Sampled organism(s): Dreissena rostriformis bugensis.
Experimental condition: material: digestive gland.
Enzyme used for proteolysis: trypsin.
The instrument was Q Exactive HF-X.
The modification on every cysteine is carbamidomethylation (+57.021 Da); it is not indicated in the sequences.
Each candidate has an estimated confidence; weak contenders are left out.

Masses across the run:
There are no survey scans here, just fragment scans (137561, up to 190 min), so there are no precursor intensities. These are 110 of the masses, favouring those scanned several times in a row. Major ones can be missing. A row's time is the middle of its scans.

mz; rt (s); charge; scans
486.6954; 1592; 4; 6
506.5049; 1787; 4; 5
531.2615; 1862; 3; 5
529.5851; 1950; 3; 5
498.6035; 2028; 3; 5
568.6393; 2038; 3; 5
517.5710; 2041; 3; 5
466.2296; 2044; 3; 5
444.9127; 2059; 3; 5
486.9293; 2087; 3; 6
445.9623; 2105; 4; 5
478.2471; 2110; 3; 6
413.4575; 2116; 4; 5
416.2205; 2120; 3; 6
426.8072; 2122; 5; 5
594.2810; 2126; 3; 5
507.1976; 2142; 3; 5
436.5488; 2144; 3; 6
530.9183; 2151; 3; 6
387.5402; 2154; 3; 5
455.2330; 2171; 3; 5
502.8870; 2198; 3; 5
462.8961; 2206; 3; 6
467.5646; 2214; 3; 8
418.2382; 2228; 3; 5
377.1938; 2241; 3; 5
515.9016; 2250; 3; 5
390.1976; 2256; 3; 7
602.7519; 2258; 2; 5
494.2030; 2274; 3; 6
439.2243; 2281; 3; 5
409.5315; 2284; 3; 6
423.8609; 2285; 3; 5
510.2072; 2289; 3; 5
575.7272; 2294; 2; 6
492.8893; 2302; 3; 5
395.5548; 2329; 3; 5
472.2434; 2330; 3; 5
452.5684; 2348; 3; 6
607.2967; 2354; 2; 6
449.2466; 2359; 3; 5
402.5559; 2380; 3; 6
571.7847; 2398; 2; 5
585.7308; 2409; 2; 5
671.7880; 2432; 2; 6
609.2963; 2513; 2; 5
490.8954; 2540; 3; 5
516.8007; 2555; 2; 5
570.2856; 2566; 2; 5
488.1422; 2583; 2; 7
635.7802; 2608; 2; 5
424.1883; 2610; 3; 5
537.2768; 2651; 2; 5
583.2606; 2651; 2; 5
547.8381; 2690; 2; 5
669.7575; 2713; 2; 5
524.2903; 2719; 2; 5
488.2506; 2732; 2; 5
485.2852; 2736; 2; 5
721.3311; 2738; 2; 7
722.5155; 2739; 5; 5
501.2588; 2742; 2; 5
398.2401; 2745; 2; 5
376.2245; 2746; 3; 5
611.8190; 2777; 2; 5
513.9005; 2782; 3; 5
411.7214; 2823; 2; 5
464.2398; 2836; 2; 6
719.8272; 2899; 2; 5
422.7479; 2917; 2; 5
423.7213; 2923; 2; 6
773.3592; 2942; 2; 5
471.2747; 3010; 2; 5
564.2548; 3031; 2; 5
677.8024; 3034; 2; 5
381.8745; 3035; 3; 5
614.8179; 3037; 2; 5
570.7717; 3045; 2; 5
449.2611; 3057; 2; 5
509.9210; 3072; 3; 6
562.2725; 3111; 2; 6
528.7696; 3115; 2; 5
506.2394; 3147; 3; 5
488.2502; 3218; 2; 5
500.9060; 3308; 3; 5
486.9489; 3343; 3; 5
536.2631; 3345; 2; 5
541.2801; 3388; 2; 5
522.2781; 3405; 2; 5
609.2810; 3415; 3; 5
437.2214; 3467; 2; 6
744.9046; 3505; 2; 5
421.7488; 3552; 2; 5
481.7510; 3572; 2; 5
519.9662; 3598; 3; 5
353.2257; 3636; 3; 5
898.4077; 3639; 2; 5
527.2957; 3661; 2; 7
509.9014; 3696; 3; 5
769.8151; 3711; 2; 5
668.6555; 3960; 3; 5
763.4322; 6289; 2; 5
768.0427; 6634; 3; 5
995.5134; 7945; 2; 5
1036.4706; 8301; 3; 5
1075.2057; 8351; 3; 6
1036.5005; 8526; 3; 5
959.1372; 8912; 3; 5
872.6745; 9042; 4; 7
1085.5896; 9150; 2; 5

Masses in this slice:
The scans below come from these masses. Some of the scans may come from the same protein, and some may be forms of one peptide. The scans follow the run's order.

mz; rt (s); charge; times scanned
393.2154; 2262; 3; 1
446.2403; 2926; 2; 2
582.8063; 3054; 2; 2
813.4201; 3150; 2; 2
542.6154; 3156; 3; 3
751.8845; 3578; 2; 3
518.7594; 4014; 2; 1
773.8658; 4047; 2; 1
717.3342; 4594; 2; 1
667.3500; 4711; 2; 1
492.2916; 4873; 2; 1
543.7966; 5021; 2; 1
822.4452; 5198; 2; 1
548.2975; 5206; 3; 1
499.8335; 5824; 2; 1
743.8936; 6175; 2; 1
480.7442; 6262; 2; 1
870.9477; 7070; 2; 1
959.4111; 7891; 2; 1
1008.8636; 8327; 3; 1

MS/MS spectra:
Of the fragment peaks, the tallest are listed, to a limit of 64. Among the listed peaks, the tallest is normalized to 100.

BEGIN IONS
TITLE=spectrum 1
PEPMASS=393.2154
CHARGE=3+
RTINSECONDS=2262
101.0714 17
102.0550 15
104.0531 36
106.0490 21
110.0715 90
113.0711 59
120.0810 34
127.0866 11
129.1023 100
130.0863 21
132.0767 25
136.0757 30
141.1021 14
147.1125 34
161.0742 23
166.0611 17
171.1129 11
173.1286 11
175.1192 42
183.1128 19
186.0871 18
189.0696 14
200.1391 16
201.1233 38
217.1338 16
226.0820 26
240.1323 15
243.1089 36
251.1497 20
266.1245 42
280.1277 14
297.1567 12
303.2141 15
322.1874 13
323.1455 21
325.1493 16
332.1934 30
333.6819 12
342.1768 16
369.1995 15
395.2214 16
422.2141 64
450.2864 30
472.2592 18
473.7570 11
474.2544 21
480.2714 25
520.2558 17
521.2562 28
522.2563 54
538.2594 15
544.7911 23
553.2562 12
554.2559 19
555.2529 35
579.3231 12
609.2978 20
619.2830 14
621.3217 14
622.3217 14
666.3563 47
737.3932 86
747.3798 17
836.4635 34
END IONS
Marked peaks:
  147.1125 y1 +K
  303.2141 y2 +R
  450.2864 y3 +F
  579.3231 y4 +E
  666.3563 y5 +S
  333.6819 y5++
  737.3932 y6 +A
  369.1995 y6++
  836.4635 y7 +V
  342.1768 b3 +VNQ
  129.1023 y1-H2O
  130.0863 y1-NH3
  217.1338 y3-NH3++
  473.7570 y8-H2O++
  474.2544 y8-NH3++
  325.1493 b3-NH3
  101.0714 Q immonium
  102.0550 E immonium
  120.0810 F immonium
Ranking: {"VNQVASEFRK": 0.99}
From: Cilia- and flagella-associated protein 157 (DPMN_154079, A0A9D4FLY0, Dreissena polymorpha)

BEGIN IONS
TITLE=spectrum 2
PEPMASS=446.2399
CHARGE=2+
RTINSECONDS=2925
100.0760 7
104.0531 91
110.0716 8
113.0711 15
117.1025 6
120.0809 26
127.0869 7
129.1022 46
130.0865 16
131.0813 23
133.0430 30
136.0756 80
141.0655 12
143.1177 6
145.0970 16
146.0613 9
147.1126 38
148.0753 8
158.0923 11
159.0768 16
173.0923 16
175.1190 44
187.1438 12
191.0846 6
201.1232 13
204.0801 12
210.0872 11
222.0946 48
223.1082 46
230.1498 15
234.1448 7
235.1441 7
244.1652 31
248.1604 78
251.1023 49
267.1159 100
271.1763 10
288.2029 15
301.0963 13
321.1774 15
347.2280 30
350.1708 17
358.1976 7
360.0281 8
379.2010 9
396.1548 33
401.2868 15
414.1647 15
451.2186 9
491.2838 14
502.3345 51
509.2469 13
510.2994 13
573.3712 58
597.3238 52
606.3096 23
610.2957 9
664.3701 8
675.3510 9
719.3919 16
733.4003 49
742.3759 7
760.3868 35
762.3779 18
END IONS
Marked peaks:
  175.1190 y1 +R
  288.2029 y2 +L
  401.2868 y3 +L
  502.3345 y4 +T
  573.3712 y5 +A
  733.4003 y6 +C
  159.0768 b2 +GT
  158.0923 y1-NH3
  271.1763 y2-NH3
  358.1976 y6-H2O++
  141.0655 b2-H2O
  301.0963 b3-H2O
  131.0813 a2
  133.0430 C(cam) immonium
Ranking: {"GTCATLLR": 0.99}
From: Mitochondrial carnitine/acylcarnitine carrier protein (DPMN_120426, A0A9D4JS36, Dreissena polymorpha)

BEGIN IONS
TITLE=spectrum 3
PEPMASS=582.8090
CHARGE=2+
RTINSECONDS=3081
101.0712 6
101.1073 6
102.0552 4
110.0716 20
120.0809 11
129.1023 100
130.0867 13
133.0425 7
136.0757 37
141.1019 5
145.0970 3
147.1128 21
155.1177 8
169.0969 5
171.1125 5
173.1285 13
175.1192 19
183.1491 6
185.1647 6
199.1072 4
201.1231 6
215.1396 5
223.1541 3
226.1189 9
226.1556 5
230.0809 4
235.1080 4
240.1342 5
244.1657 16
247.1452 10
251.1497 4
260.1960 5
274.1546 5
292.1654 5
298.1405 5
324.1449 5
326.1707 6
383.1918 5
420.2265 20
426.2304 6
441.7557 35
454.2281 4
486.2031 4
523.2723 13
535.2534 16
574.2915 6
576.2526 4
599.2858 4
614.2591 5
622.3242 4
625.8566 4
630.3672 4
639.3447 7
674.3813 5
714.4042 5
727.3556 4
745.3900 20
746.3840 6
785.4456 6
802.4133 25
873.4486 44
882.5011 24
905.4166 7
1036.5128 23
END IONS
Marked peaks:
  147.1128 y1 +K
  260.1960 y2 +I
  535.2534 y4 +DC
  802.4133 y7 +GPI
  873.4486 y8 +A
  1036.5128 y9 +Y
  292.1654 b2 +KY
  420.2265 b4 +AG
  630.3672 b6 +PI
  745.3900 b7 +D
  905.4166 b8 +C
  129.1023 y1-H2O
  130.0867 y1-NH3
  274.1546 b2-H2O
  101.1073 a1
  574.2915 p-NH3++
  226.1189 internal-AGP
  326.1707 internal-PID
  383.1918 internal-GPID
  486.2031 internal-PIDC
  599.2858 internal-PIDCI
  133.0425 C(cam) immonium
  136.0757 Y immonium
Ranking: {"KYAGPIDCIK": 0.99}
From: Mitochondrial carnitine/acylcarnitine carrier protein (DPMN_120426, A0A9D4JS36, Dreissena polymorpha)

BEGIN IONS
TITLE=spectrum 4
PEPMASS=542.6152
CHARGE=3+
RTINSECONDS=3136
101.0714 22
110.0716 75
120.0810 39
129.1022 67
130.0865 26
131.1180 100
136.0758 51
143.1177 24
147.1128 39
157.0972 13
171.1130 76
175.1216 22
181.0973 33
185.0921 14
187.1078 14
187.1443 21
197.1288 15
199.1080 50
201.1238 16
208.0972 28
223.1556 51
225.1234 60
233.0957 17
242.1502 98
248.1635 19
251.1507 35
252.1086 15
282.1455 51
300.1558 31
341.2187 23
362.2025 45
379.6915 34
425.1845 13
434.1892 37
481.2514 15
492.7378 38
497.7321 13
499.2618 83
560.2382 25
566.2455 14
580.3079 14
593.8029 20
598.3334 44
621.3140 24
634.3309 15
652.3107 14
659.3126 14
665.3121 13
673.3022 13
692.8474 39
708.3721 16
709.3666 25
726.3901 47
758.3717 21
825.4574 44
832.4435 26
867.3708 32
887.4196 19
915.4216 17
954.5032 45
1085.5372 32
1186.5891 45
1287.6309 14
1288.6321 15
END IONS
Marked peaks:
  147.1128 y1 +K
  248.1635 y2 +T
  362.2025 y3 +N
  499.2618 y4 +H
  598.3334 y5 +V
  726.3901 y6 +Q
  825.4574 y7 +V
  954.5032 y8 +E
  1085.5372 y9 +M
  1186.5891 y10 +T
  593.8029 y10++
  1287.6309 y11 +T
  692.8474 y12++ +P
  242.1502 b2 +IQ
  129.1022 y1-H2O
  130.0865 y1-NH3
  481.2514 y4-H2O
  708.3721 y6-H2O
  709.3666 y6-NH3
  225.1234 b2-NH3
  171.1130 internal-PT-CO
  181.0973 internal-PT-H2O
  199.1080 internal-PT
  233.0957 internal-TM
  252.1086 internal-HN
  282.1455 internal-PTT-H2O
  300.1558 internal-PTT
  560.2382 internal-PTTME
  101.0714 Q immonium
  110.0716 H immonium
  1288.6321 y11 M+1
Ranking: {"IQPTTMEVQVHNTK": 0.99}
From: Uncharacterized protein (DPMN_094366, A0A9D4R1W3, Dreissena polymorpha)

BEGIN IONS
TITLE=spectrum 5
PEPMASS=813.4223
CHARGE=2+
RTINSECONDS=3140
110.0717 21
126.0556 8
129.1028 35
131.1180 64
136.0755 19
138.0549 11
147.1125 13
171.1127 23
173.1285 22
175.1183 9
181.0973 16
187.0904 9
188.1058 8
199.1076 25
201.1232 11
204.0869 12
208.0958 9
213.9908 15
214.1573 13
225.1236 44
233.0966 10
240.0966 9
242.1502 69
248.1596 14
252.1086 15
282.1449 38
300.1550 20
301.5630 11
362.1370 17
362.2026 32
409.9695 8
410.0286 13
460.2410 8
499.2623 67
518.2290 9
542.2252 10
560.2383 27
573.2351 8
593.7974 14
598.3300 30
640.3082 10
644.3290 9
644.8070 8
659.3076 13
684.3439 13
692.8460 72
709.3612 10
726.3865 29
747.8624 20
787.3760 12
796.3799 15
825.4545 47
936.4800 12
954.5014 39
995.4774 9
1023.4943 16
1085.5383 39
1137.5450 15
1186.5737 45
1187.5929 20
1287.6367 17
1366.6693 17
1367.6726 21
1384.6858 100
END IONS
The same neutral mass as scan 4, in a different charge state and at about the same time. The peaks in common include scan 4's y6, y7, y8, y9, y10, y10++, y11 and y12++.
Marked peaks:
  147.1125 y1 +K
  248.1596 y2 +T
  362.2026 y3 +N
  499.2623 y4 +H
  598.3300 y5 +V
  726.3865 y6 +Q
  825.4545 y7 +V
  954.5014 y8 +E
  1085.5383 y9 +M
  1186.5737 y10 +T
  593.7974 y10++
  1287.6367 y11 +T
  1384.6858 y12 +P
  692.8460 y12++
  242.1502 b2 +IQ
  129.1028 y1-H2O
  709.3612 y6-NH3
  936.4800 y8-H2O
  1366.6693 y12-H2O
  1367.6726 y12-NH3
  747.8624 y13-H2O++
  225.1236 b2-NH3
  214.1573 a2
  171.1127 internal-PT-CO
  181.0973 internal-PT-H2O
  199.1076 internal-PT
  233.0966 internal-TM
  252.1086 internal-HN
  282.1449 internal-PTT-H2O
  300.1550 internal-PTT
  362.1370 internal-TME
  560.2383 internal-PTTME
  659.3076 internal-PTTMEV
  110.0717 H immonium
Ranking: {"IQPTTMEVQVHNTK": 0.99}
From: Uncharacterized protein (DPMN_094366, A0A9D4R1W3, Dreissena polymorpha)

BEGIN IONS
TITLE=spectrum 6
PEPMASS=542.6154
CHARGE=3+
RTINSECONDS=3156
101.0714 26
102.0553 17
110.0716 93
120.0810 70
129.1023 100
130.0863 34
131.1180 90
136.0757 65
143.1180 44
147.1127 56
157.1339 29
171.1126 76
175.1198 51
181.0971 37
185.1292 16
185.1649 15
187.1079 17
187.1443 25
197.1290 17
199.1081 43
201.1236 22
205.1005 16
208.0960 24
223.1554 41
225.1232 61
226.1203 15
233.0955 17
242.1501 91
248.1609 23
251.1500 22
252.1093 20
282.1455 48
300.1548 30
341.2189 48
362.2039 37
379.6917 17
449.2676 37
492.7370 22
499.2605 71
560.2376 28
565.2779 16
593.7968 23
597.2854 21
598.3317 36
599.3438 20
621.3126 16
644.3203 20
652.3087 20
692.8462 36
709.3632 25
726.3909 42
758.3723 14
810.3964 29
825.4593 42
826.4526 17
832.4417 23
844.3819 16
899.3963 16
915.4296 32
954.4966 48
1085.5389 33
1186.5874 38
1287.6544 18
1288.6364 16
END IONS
Same precursor as scan 4 and at about the same time. Recurring here: scan 4's y5, y6, y7, y8, y9, y10, y10++ and y12++.
Marked peaks:
  147.1127 y1 +K
  248.1609 y2 +T
  362.2039 y3 +N
  499.2605 y4 +H
  598.3317 y5 +V
  726.3909 y6 +Q
  825.4593 y7 +V
  954.4966 y8 +E
  1085.5389 y9 +M
  1186.5874 y10 +T
  593.7968 y10++
  644.3203 y11++ +T
  692.8462 y12++ +P
  242.1501 b2 +IQ
  129.1023 y1-H2O
  130.0863 y1-NH3
  709.3632 y6-NH3
  225.1232 b2-NH3
  282.1455 internal-PTT-H2O
  300.1548 internal-PTT
  560.2376 internal-PTTME
  101.0714 Q immonium
  102.0553 E immonium
  110.0716 H immonium
Ranking: {"IQPTTMEVQVHNTK": 0.99}
From: Uncharacterized protein (DPMN_094366, A0A9D4R1W3, Dreissena polymorpha)

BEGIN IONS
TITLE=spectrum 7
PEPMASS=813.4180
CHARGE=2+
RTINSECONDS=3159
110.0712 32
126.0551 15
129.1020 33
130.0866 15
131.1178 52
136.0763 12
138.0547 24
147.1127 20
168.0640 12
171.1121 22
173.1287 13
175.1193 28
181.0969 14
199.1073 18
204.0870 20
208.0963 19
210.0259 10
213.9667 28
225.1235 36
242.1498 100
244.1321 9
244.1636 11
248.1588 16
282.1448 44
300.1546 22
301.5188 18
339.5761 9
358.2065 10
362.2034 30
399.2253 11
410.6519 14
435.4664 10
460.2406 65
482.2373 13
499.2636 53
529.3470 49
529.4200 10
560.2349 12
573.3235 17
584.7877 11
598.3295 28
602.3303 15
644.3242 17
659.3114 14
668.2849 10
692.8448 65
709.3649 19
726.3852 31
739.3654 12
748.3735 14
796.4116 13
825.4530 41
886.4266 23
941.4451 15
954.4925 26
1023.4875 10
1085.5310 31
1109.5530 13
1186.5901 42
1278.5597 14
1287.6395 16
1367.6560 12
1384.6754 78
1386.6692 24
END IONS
The same neutral mass as scan 4, in a different charge state and at about the same time. Shared peaks include scan 4's y5, y6, y7, y8, y9, y10, y11 and y12++.
Marked peaks:
  147.1127 y1 +K
  248.1588 y2 +T
  362.2034 y3 +N
  499.2636 y4 +H
  598.3295 y5 +V
  726.3852 y6 +Q
  825.4530 y7 +V
  954.4925 y8 +E
  1085.5310 y9 +M
  1186.5901 y10 +T
  1287.6395 y11 +T
  644.3242 y11++
  1384.6754 y12 +P
  692.8448 y12++
  242.1498 b2 +IQ
  129.1020 y1-H2O
  130.0866 y1-NH3
  482.2373 y4-NH3
  709.3649 y6-NH3
  584.7877 y10-H2O++
  1367.6560 y12-NH3
  748.3735 y13-NH3++
  225.1235 b2-NH3
  1109.5530 b10-H2O
  171.1121 internal-PT-CO
  181.0969 internal-PT-H2O
  199.1073 internal-PT
  282.1448 internal-PTT-H2O
  300.1546 internal-PTT
  560.2349 internal-PTTME
  110.0712 H immonium
Ranking: {"IQPTTMEVQVHNTK": 0.99}
From: Uncharacterized protein (DPMN_094366, A0A9D4R1W3, Dreissena polymorpha)

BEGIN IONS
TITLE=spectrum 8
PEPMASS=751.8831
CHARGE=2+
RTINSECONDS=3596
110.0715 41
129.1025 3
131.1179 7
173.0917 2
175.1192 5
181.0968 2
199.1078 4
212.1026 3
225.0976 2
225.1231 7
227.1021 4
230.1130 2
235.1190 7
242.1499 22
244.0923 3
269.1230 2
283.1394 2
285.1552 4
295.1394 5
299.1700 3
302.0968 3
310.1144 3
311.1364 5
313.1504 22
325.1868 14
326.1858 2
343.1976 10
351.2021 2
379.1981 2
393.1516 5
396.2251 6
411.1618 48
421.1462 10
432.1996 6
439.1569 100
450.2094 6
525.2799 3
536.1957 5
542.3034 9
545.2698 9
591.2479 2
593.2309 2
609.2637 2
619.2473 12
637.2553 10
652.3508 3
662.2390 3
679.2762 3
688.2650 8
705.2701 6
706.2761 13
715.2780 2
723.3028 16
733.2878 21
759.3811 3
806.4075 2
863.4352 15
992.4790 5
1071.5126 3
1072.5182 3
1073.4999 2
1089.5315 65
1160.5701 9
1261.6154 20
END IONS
Marked peaks:
  175.1192 y1 +R
  542.3034 y5
  806.4075 y7 +TY
  863.4352 y8 +G
  992.4790 y9 +E
  1089.5315 y10 +P
  545.2698 y10++
  1160.5701 y11 +A
  1261.6154 y12 +T
  242.1499 b2 +LQ
  343.1976 b3 +T
  525.2799 y5-NH3
  1071.5126 y10-H2O
  225.1231 b2-NH3
  325.1868 b3-H2O
  396.2251 b4-H2O
  269.1230 internal-PNG
  1072.5182 y10-H2O M+1
Ranking: {"LQTAPEGTYPNGVR": 0.99}
From: Mitochondrial carnitine/acylcarnitine carrier protein (DPMN_120426, A0A9D4JS36, Dreissena polymorpha)

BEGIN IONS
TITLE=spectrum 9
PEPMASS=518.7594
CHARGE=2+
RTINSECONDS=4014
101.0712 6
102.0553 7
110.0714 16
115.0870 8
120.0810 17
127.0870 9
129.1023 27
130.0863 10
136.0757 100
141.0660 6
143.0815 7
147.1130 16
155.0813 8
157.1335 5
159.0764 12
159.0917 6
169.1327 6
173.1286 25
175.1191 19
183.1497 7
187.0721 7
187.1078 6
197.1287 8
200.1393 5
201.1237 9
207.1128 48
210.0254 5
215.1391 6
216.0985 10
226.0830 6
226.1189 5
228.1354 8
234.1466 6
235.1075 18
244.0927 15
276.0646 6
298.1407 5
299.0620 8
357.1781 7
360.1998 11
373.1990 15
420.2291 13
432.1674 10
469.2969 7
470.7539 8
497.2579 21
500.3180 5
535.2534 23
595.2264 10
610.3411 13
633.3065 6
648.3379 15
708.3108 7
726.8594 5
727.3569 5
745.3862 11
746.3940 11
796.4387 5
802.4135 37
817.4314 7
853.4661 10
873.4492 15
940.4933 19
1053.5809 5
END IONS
Against scan 3, this peptide measures about 128.10 Da lighter. Recurring here: scan 3's y1, y4, y7 and y8.
Marked peaks:
  147.1130 y1 +K
  420.2291 y3 +CI
  535.2534 y4 +D
  648.3379 y5 +I
  745.3862 y6 +P
  373.1990 y6++
  802.4135 y7 +G
  873.4492 y8 +A
  235.1075 b2 +YA
  129.1023 y1-H2O
  130.0863 y1-NH3
  207.1128 a2
  127.0870 internal-GP-CO
  155.0813 internal-GP
  226.1189 internal-AGP
  276.0646 internal-DC
  136.0757 Y immonium
Ranking: {"YAGPIDCIK": 0.99}
From: Mitochondrial carnitine/acylcarnitine carrier protein (DPMN_120426, A0A9D4JS36, Dreissena polymorpha)

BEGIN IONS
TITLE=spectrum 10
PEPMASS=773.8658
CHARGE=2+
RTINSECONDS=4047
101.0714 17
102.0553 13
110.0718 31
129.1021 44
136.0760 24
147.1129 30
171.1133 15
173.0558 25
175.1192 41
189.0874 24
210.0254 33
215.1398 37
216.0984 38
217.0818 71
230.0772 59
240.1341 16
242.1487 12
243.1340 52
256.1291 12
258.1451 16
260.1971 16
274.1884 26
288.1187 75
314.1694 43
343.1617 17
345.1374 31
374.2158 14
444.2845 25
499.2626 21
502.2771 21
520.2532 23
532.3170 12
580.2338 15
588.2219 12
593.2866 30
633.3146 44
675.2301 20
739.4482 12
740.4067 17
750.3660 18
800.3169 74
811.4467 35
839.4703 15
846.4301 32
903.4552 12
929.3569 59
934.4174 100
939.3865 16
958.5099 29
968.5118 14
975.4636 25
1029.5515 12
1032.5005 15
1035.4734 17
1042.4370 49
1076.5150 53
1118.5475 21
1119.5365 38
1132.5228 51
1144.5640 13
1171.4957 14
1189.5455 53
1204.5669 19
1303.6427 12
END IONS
Marked peaks:
  175.1192 y1 +R
  374.2158 y3 +QA
  502.2771 y4 +Q
  633.3146 y5 +M
  846.4301 y7 +NV
  975.4636 y8 +E
  1076.5150 y9 +T
  1204.5669 y10 +Q
  230.0772 b2 +DN
  343.1617 b3 +L
  101.0714 Q immonium
  102.0553 E immonium
Ranking: {"DNLQTENVMQQAR": 0.99}
From: Cilia- and flagella-associated protein 157 (DPMN_154079, A0A9D4FLY0, Dreissena polymorpha)
Looks chimeric with: SSDSELEGYCMNR (2+, m/z 774.31): y4 580.2338, y6 800.3169, y7 929.3569, y9 1171.4957

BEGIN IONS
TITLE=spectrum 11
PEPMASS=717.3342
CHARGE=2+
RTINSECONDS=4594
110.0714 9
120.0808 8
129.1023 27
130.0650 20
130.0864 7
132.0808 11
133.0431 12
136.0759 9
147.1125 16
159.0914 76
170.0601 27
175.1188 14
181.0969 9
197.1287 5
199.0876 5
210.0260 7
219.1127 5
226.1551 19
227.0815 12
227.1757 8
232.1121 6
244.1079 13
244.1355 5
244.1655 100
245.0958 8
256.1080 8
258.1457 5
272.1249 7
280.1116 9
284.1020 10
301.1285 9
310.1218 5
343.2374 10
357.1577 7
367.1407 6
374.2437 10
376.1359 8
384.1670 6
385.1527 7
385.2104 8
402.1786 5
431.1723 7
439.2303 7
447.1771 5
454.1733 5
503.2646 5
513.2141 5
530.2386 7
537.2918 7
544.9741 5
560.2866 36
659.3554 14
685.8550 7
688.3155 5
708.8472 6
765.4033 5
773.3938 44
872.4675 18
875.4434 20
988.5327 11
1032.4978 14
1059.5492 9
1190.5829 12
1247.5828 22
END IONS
Marked peaks:
  147.1125 y1 +K
  244.1655 y2 +P
  343.2374 y3 +V
  503.2646 y4 +C
  560.2866 y5 +G
  659.3554 y6 +V
  773.3938 y7 +N
  872.4675 y8 +V
  1032.4978 y9 +C
  1247.5828 y12 +GGT
  244.1079 b2 +WG
  301.1285 b3 +G
  402.1786 b4 +T
  129.1023 y1-H2O
  130.0864 y1-NH3
  226.1551 y2-H2O
  384.1670 b4-H2O
  197.1287 internal-VP
  357.1577 internal-CVP
  431.1723 internal-NVGC
  133.0431 C(cam) immonium
  159.0914 W immonium
Ranking: {"WGGTCVNVGCVPK": 0.99}
From: Glutathione reductase (DPMN_140831, A0A9D4GC94, Dreissena polymorpha)

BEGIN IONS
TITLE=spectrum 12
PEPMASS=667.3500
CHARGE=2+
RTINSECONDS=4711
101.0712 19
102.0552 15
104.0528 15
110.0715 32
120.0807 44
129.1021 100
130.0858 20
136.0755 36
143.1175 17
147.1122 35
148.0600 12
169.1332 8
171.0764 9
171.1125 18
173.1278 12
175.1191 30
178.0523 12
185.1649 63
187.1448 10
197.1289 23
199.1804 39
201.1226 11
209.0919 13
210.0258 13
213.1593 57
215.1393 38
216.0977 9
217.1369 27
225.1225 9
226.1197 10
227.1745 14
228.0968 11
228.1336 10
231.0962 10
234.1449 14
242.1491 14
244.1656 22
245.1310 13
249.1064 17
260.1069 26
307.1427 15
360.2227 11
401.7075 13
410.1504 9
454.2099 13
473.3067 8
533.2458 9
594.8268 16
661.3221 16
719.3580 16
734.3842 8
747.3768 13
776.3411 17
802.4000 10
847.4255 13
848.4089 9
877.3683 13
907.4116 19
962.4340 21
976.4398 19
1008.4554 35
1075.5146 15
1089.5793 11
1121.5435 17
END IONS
Marked peaks:
  147.1122 y1 +K
  360.2227 y3 +NV
  473.3067 y4 +L
  747.3768 y6 +NC
  907.4116 y7 +C
  454.2099 y7++
  1008.4554 y8 +T
  1121.5435 y9 +L
  213.1593 b2 +VL
  129.1021 y1-H2O
  130.0858 y1-NH3
  185.1649 a2
Ranking: {"VLLTCNCLNVK": 0.98}
From: Uncharacterized protein (DPMN_053683, A0A9D4CLU4, Dreissena polymorpha)

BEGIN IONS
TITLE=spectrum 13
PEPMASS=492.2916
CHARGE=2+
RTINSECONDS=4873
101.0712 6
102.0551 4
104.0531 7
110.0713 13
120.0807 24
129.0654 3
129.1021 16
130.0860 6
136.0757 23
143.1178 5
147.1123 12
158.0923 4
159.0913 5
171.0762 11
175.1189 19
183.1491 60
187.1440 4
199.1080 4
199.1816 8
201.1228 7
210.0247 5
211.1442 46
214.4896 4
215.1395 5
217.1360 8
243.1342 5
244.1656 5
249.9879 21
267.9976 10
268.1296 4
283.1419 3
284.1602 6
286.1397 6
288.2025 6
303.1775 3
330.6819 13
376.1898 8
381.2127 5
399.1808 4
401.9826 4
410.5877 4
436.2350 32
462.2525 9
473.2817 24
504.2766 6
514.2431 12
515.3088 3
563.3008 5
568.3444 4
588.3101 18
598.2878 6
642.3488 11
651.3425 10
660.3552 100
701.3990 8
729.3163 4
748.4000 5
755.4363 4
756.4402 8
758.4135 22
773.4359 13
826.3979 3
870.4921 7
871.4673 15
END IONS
Marked peaks:
  147.1123 y1 +K
  462.2525 y4 +SLD
  563.3008 y5 +T
  660.3552 y6 +P
  330.6819 y6++
  773.4359 y7 +I
  870.4921 y8 +P
  211.1442 b2 +LP
  129.1021 y1-H2O
  130.0860 y1-NH3
  642.3488 y6-H2O
  755.4363 y7-H2O
  183.1491 a2
  268.1296 internal-PTS-H2O
  286.1397 internal-PTS
Ranking: {"LPIPTSLDK": 0.99}
From: Cilia- and flagella-associated protein 157 (DPMN_154079, A0A9D4FLY0, Dreissena polymorpha)

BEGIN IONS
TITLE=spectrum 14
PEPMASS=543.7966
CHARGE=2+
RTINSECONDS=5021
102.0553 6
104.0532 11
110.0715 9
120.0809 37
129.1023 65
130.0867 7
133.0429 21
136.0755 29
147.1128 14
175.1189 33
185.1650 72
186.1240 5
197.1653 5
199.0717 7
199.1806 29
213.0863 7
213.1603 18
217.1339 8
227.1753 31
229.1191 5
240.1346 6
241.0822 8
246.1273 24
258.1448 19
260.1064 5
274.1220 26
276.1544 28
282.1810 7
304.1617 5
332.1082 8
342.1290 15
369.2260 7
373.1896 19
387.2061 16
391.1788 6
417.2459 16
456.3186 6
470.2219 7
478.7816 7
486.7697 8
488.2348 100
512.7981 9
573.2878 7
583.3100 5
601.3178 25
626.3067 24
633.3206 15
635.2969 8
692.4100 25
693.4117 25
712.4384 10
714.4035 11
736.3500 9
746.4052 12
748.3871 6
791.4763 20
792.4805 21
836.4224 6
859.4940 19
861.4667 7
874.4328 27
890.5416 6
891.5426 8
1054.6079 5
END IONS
Marked peaks:
  147.1128 y1 +K
  276.1544 y2 +E
  391.1788 y3 +D
  488.2348 y4 +P
  601.3178 y5 +L
  714.4035 y6 +L
  874.4328 y7 +C
  213.1603 b2 +LV
  373.1896 b3 +C
  129.1023 y1-H2O
  130.0867 y1-NH3
  258.1448 y2-H2O
  470.2219 y4-H2O
  583.3100 y5-H2O
  185.1650 a2
  342.1290 internal-PDE
  387.2061 internal-CLL
  102.0553 E immonium
  133.0429 C(cam) immonium
Ranking: {"LVCLLPDEK": 0.99}
From: Glutathione reductase (DPMN_140831, A0A9D4GC94, Dreissena polymorpha)

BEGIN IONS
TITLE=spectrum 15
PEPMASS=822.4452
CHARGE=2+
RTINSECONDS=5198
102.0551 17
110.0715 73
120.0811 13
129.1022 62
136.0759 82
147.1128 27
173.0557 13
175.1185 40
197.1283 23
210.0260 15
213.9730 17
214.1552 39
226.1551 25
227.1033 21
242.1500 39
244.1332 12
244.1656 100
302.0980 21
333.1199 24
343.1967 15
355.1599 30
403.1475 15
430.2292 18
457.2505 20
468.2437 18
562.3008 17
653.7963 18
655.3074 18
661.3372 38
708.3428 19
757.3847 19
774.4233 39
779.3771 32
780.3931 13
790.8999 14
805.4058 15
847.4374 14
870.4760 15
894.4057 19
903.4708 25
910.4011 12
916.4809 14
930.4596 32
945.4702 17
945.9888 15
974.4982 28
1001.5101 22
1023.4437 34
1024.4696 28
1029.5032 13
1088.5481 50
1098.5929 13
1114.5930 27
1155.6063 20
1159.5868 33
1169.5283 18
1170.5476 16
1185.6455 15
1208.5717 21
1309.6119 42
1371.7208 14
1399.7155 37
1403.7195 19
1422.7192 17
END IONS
Marked peaks:
  147.1128 y1 +K
  244.1656 y2 +P
  430.2292 y4 +GE
  562.3008 b4
  930.4596 b8
  1001.5101 b9 +A
  1114.5930 b10 +L
  1399.7155 b13 +VGE
  129.1022 y1-H2O
  226.1551 y2-H2O
  1371.7208 a13
  102.0551 E immonium
  136.0759 Y immonium
Ranking: {"RYEIPVGDALVGEPK with an M+1 precursor": 0.99}
From: Uncharacterized protein (DPMN_094366, A0A9D4R1W3, Dreissena polymorpha)

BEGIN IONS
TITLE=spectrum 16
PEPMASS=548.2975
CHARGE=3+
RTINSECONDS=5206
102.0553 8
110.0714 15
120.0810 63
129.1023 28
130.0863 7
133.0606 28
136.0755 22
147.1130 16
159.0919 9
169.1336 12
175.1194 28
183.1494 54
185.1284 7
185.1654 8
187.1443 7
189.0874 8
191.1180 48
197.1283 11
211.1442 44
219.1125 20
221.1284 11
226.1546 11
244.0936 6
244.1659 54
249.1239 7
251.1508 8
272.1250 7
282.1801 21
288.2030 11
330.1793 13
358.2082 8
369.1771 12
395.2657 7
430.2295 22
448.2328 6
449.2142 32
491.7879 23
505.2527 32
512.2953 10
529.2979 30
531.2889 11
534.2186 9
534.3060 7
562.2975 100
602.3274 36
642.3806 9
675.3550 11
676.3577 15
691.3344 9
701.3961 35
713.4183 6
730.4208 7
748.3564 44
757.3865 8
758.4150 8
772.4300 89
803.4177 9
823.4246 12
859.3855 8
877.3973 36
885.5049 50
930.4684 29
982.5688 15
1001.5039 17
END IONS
Marked peaks:
  147.1130 y1 +K
  244.1659 y2 +P
  430.2295 y4 +GE
  529.2979 y5 +V
  642.3806 y6 +L
  713.4183 y7 +A
  449.2142 b3 +RYE
  562.2975 b4 +I
  330.1793 b5++ +P
  758.4150 b6 +V
  930.4684 b8 +GD
  1001.5039 b9 +A
  129.1023 y1-H2O
  130.0863 y1-NH3
  226.1546 y2-H2O
  534.3060 a4
  730.4208 a6
  244.0936 internal-GDA
  272.1250 internal-VGD
  369.1771 internal-PVGD
  102.0553 E immonium
  136.0755 Y immonium
Ranking: {"RYEIPVGDALVGEPK": 0.99}
From: Uncharacterized protein (DPMN_094366, A0A9D4R1W3, Dreissena polymorpha)

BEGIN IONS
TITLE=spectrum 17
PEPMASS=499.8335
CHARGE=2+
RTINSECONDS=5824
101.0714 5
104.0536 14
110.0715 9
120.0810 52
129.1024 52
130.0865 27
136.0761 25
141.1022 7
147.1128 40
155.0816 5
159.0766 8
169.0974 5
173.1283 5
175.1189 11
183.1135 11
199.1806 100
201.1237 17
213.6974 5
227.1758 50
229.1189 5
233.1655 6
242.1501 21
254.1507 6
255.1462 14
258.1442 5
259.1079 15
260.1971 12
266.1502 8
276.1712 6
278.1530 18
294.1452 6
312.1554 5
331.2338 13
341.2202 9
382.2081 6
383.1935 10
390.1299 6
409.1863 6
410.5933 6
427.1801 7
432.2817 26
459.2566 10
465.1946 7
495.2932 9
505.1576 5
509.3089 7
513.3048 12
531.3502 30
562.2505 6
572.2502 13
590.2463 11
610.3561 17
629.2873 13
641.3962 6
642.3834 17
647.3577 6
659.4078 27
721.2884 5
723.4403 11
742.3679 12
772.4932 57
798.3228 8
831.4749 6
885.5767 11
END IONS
Marked peaks:
  147.1128 y1 +K
  260.1971 y2 +L
  331.2338 y3 +A
  432.2817 y4 +T
  531.3502 y5 +V
  659.4078 y6 +Q
  772.4932 y7 +L
  885.5767 y8 +L
  227.1758 b2 +LL
  129.1024 y1-H2O
  130.0865 y1-NH3
  641.3962 y6-H2O
  642.3834 y6-NH3
  199.1806 a2
  173.1283 internal-VT-CO
  183.1135 internal-VT-H2O
  201.1237 internal-VT
  242.1501 internal-LQ
  341.2202 internal-LQV
  101.0714 Q immonium
Ranking: {"LLLQVTALK": 0.99}
From: Uncharacterized protein (DPMN_094366, A0A9D4R1W3, Dreissena polymorpha)

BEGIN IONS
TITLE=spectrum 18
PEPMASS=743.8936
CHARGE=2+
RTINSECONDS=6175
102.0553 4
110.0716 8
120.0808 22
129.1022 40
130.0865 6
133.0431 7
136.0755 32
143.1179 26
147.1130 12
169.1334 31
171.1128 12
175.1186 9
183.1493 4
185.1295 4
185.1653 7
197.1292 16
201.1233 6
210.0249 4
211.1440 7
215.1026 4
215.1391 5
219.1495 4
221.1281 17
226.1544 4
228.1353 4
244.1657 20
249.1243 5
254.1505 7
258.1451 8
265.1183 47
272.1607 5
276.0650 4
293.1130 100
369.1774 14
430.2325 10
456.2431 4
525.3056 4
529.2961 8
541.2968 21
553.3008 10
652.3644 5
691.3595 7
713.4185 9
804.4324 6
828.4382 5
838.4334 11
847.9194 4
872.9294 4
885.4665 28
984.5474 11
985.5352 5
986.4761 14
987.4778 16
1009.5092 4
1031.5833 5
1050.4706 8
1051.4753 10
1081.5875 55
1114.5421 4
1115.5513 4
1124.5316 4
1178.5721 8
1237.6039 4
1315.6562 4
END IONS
Against scan 16, the neutral mass is about 156.10 Da lighter. Recurring here: scan 16's y1, y2, y4, y5 and y7. Shifted by that mass: that scan's b3 to 293.1130 (b2 here).
Marked peaks:
  147.1130 y1 +K
  244.1657 y2 +P
  430.2325 y4 +GE
  529.2961 y5 +V
  713.4185 y7 +AL
  828.4382 y8 +D
  885.4665 y9 +G
  1081.5875 y11 +PV
  541.2968 y11++
  293.1130 b2 +YE
  129.1022 y1-H2O
  130.0865 y1-NH3
  226.1544 y2-H2O
  265.1183 a2
  169.1334 internal-PV-CO
  183.1493 internal-IP-CO
  185.1295 internal-AL
  197.1292 internal-PV
  211.1440 internal-IP
  254.1505 internal-PVG
  369.1774 internal-PVGD
  553.3008 internal-PVGDAL
  102.0553 E immonium
  136.0755 Y immonium
Ranking: {"YEIPVGDALVGEPK": 0.99}
From: Uncharacterized protein (DPMN_094366, A0A9D4R1W3, Dreissena polymorpha)

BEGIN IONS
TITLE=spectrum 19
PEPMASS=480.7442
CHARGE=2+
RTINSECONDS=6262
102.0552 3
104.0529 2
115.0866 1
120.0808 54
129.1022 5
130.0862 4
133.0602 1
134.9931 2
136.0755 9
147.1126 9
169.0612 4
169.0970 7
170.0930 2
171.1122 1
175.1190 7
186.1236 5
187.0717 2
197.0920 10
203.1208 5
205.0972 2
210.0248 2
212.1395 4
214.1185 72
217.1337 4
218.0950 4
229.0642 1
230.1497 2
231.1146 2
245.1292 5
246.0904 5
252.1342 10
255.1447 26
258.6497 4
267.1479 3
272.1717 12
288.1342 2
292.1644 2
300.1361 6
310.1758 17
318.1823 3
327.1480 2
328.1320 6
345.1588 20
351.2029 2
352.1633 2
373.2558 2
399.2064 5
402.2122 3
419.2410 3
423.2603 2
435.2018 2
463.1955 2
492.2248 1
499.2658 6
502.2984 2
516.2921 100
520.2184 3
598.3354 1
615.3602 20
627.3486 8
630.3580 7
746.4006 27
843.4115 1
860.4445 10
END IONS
Marked peaks:
  147.1126 y1 +K
  310.1758 y2 +Y
  423.2603 y3 +L
  627.3486 y5 +FG
  187.0717 b2 +EG
  129.1022 y1-H2O
  130.0862 y1-NH3
  292.1644 y2-H2O
  169.0612 b2-H2O
  463.1955 b4-H2O
  520.2184 b5-H2O
  102.0552 a1
  318.1823 internal-FGL
  352.1633 internal-GFF
  120.0808 F immonium
  136.0755 Y immonium
Ranking: {"EGFFGLYK": 0.85}
From: Mitochondrial carnitine/acylcarnitine carrier protein (DPMN_120426, A0A9D4JS36, Dreissena polymorpha)

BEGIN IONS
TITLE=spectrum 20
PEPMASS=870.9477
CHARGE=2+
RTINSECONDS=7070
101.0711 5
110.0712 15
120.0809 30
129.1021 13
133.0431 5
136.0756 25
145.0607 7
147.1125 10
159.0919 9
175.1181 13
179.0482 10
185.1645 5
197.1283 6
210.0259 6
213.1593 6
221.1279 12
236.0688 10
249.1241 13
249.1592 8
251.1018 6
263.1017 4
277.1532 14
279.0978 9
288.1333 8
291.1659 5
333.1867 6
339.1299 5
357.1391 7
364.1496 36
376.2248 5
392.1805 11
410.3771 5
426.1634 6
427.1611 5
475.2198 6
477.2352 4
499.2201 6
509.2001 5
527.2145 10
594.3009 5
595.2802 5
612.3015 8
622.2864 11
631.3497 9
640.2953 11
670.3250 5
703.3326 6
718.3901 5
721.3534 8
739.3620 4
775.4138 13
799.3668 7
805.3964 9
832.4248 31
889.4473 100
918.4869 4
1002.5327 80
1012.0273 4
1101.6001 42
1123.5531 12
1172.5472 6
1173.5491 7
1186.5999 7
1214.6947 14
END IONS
Marked peaks: nothing assigned
Ranking: unassigned

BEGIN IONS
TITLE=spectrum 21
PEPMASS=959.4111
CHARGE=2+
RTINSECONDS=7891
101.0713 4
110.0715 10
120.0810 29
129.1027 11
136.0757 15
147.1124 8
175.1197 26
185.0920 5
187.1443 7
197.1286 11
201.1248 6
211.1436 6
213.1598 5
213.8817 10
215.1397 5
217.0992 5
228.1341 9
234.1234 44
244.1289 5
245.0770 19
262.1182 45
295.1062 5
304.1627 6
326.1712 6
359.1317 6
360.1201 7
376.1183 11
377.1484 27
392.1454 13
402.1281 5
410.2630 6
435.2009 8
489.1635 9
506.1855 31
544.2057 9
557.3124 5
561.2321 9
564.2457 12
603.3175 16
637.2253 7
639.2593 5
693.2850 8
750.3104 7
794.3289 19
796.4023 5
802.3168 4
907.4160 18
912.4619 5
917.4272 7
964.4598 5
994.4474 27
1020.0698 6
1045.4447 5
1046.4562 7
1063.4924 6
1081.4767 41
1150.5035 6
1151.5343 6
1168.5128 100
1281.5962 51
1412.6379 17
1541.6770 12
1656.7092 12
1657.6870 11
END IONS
Marked peaks:
  175.1197 y1 +R
  304.1627 y2 +E
  435.2009 y3 +M
  564.2457 y4 +E
  693.2850 y5 +E
  794.3289 y6 +T
  907.4160 y7 +L
  994.4474 y8 +S
  1081.4767 y9 +S
  1168.5128 y10 +S
  1281.5962 y11 +I
  1412.6379 y12 +M
  1541.6770 y13 +E
  1656.7092 y14 +D
  262.1182 b2 +NF
  377.1484 b3 +D
  506.1855 b4 +E
  637.2253 b5 +M
  750.3104 b6 +I
  1150.5035 y10-H2O
  359.1317 b3-H2O
  360.1201 b3-NH3
  489.1635 b4-NH3
  234.1234 a2
  187.1443 internal-LT-CO
  197.1286 internal-LT-H2O
  201.1248 internal-IS
  215.1397 internal-LT
  245.0770 internal-DE
  376.1183 internal-DEM
  392.1454 internal-FDE
  120.0810 F immonium
Ranking: {"NFDEMISSSLTEEMER": 0.99}
From: Glutathione reductase (DPMN_140831, A0A9D4GC94, Dreissena polymorpha)

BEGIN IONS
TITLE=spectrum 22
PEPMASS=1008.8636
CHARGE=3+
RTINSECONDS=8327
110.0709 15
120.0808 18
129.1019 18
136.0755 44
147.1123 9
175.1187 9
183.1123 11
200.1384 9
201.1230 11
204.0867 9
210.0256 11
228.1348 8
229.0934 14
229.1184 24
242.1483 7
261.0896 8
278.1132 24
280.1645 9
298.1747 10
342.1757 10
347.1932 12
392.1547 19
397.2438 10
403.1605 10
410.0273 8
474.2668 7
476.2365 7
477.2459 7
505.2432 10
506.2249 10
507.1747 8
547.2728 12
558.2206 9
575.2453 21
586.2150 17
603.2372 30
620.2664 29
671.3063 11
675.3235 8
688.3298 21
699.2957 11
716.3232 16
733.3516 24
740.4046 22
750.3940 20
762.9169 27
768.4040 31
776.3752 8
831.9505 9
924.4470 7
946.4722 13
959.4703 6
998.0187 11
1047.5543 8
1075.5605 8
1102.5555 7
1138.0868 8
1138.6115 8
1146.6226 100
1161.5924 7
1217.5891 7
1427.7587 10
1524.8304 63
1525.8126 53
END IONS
Marked peaks:
  147.1123 y1 +K
  347.1932 y3 +AE
  476.2365 y4 +E
  547.2728 y5 +A
  675.3235 y6 +Q
  776.3752 y7 +T
  946.4722 y9 +GL
  1427.7587 y14
  1524.8304 y15 +P
  762.9169 y15++
  998.0187 y19++
  1047.5543 y20++ +V
  1146.6226 y22++ +PT
  229.1184 b2 +LD
  506.2249 b4 +YN
  620.2664 b5 +N
  733.3516 b6 +I
  129.1019 y1-H2O
  1138.0868 y22-NH3++
  603.2372 b5-NH3
  716.3232 b6-NH3
  201.1230 a2
  200.1384 internal-NI-CO
  228.1348 internal-NI
  229.0934 internal-NN
  278.1132 internal-YN
  280.1645 internal-PTV-H2O
  298.1747 internal-PTV
  342.1757 internal-NNI
  392.1547 internal-YNN
  397.2438 internal-PTVV
  505.2432 internal-YNNI
  110.0709 H immonium
  120.0808 F immonium
  136.0755 Y immonium
Ranking: {"LDYNNIPTVVFSHPPIGTIGLTQAEAEK": 0.99}
From: Glutathione reductase (DPMN_140831, A0A9D4GC94, Dreissena polymorpha)

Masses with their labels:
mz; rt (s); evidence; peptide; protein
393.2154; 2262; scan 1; VNQVASEFRK; Cilia- and flagella-associated protein 157 (A0A9D4FLY0)
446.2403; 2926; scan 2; GTCATLLR; Mitochondrial carnitine/acylcarnitine carrier protein (A0A9D4JS36)
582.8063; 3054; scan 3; KYAGPIDCIK; Mitochondrial carnitine/acylcarnitine carrier protein (A0A9D4JS36)
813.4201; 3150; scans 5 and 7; IQPTTMEVQVHNTK; Uncharacterized protein (A0A9D4R1W3)
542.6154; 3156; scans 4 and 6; IQPTTMEVQVHNTK; Uncharacterized protein (A0A9D4R1W3)
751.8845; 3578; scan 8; LQTAPEGTYPNGVR; Mitochondrial carnitine/acylcarnitine carrier protein (A0A9D4JS36)
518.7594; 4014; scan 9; YAGPIDCIK; Mitochondrial carnitine/acylcarnitine carrier protein (A0A9D4JS36)
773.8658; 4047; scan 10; DNLQTENVMQQAR; Cilia- and flagella-associated protein 157 (A0A9D4FLY0)
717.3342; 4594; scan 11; WGGTCVNVGCVPK; Glutathione reductase (A0A9D4GC94)
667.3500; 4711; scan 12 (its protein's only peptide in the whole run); VLLTCNCLNVK; Uncharacterized protein (A0A9D4CLU4) (rests on one peptide)
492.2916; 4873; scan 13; LPIPTSLDK; Cilia- and flagella-associated protein 157 (A0A9D4FLY0)
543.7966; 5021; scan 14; LVCLLPDEK; Glutathione reductase (A0A9D4GC94)
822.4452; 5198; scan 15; RYEIPVGDALVGEPK with an M+1 precursor; Uncharacterized protein (A0A9D4R1W3)
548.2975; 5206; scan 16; RYEIPVGDALVGEPK; Uncharacterized protein (A0A9D4R1W3)
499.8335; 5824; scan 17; LLLQVTALK; Uncharacterized protein (A0A9D4R1W3)
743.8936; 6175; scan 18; YEIPVGDALVGEPK; Uncharacterized protein (A0A9D4R1W3)
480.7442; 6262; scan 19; EGFFGLYK; Mitochondrial carnitine/acylcarnitine carrier protein (A0A9D4JS36)
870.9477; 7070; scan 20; unknown; -
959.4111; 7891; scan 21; NFDEMISSSLTEEMER; Glutathione reductase (A0A9D4GC94)
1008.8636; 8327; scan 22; LDYNNIPTVVFSHPPIGTIGLTQAEAEK; Glutathione reductase (A0A9D4GC94)

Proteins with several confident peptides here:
- Scans 1, 10 and 13: 3 peptides of Cilia- and flagella-associated protein 157 (DPMN_154079, A0A9D4FLY0, Dreissena polymorpha). These scans cover residues 132-144, 202-211 and 470-478 of its 559 residues.
- Scans 2, 3, 8, 9 and 19: 5 peptides of Mitochondrial carnitine/acylcarnitine carrier protein (DPMN_120426, A0A9D4JS36, Dreissena polymorpha). These scans cover residues 63-70, 145-154, 168-175 and 234-247 of its 299 residues.
- Scans 4, 5, 6, 7, 15, 16, 17 and 18: 4 peptides of Uncharacterized protein (DPMN_094366, A0A9D4R1W3, Dreissena polymorpha). These scans cover residues 17-30, 35-43 and 60-74 of its 77 residues.
- Scans 11, 14, 21 and 22: 4 peptides of Glutathione reductase (DPMN_140831, A0A9D4GC94, Dreissena polymorpha). These scans cover residues 50-62, 216-231, 346-373 and 405-413 of its 462 residues.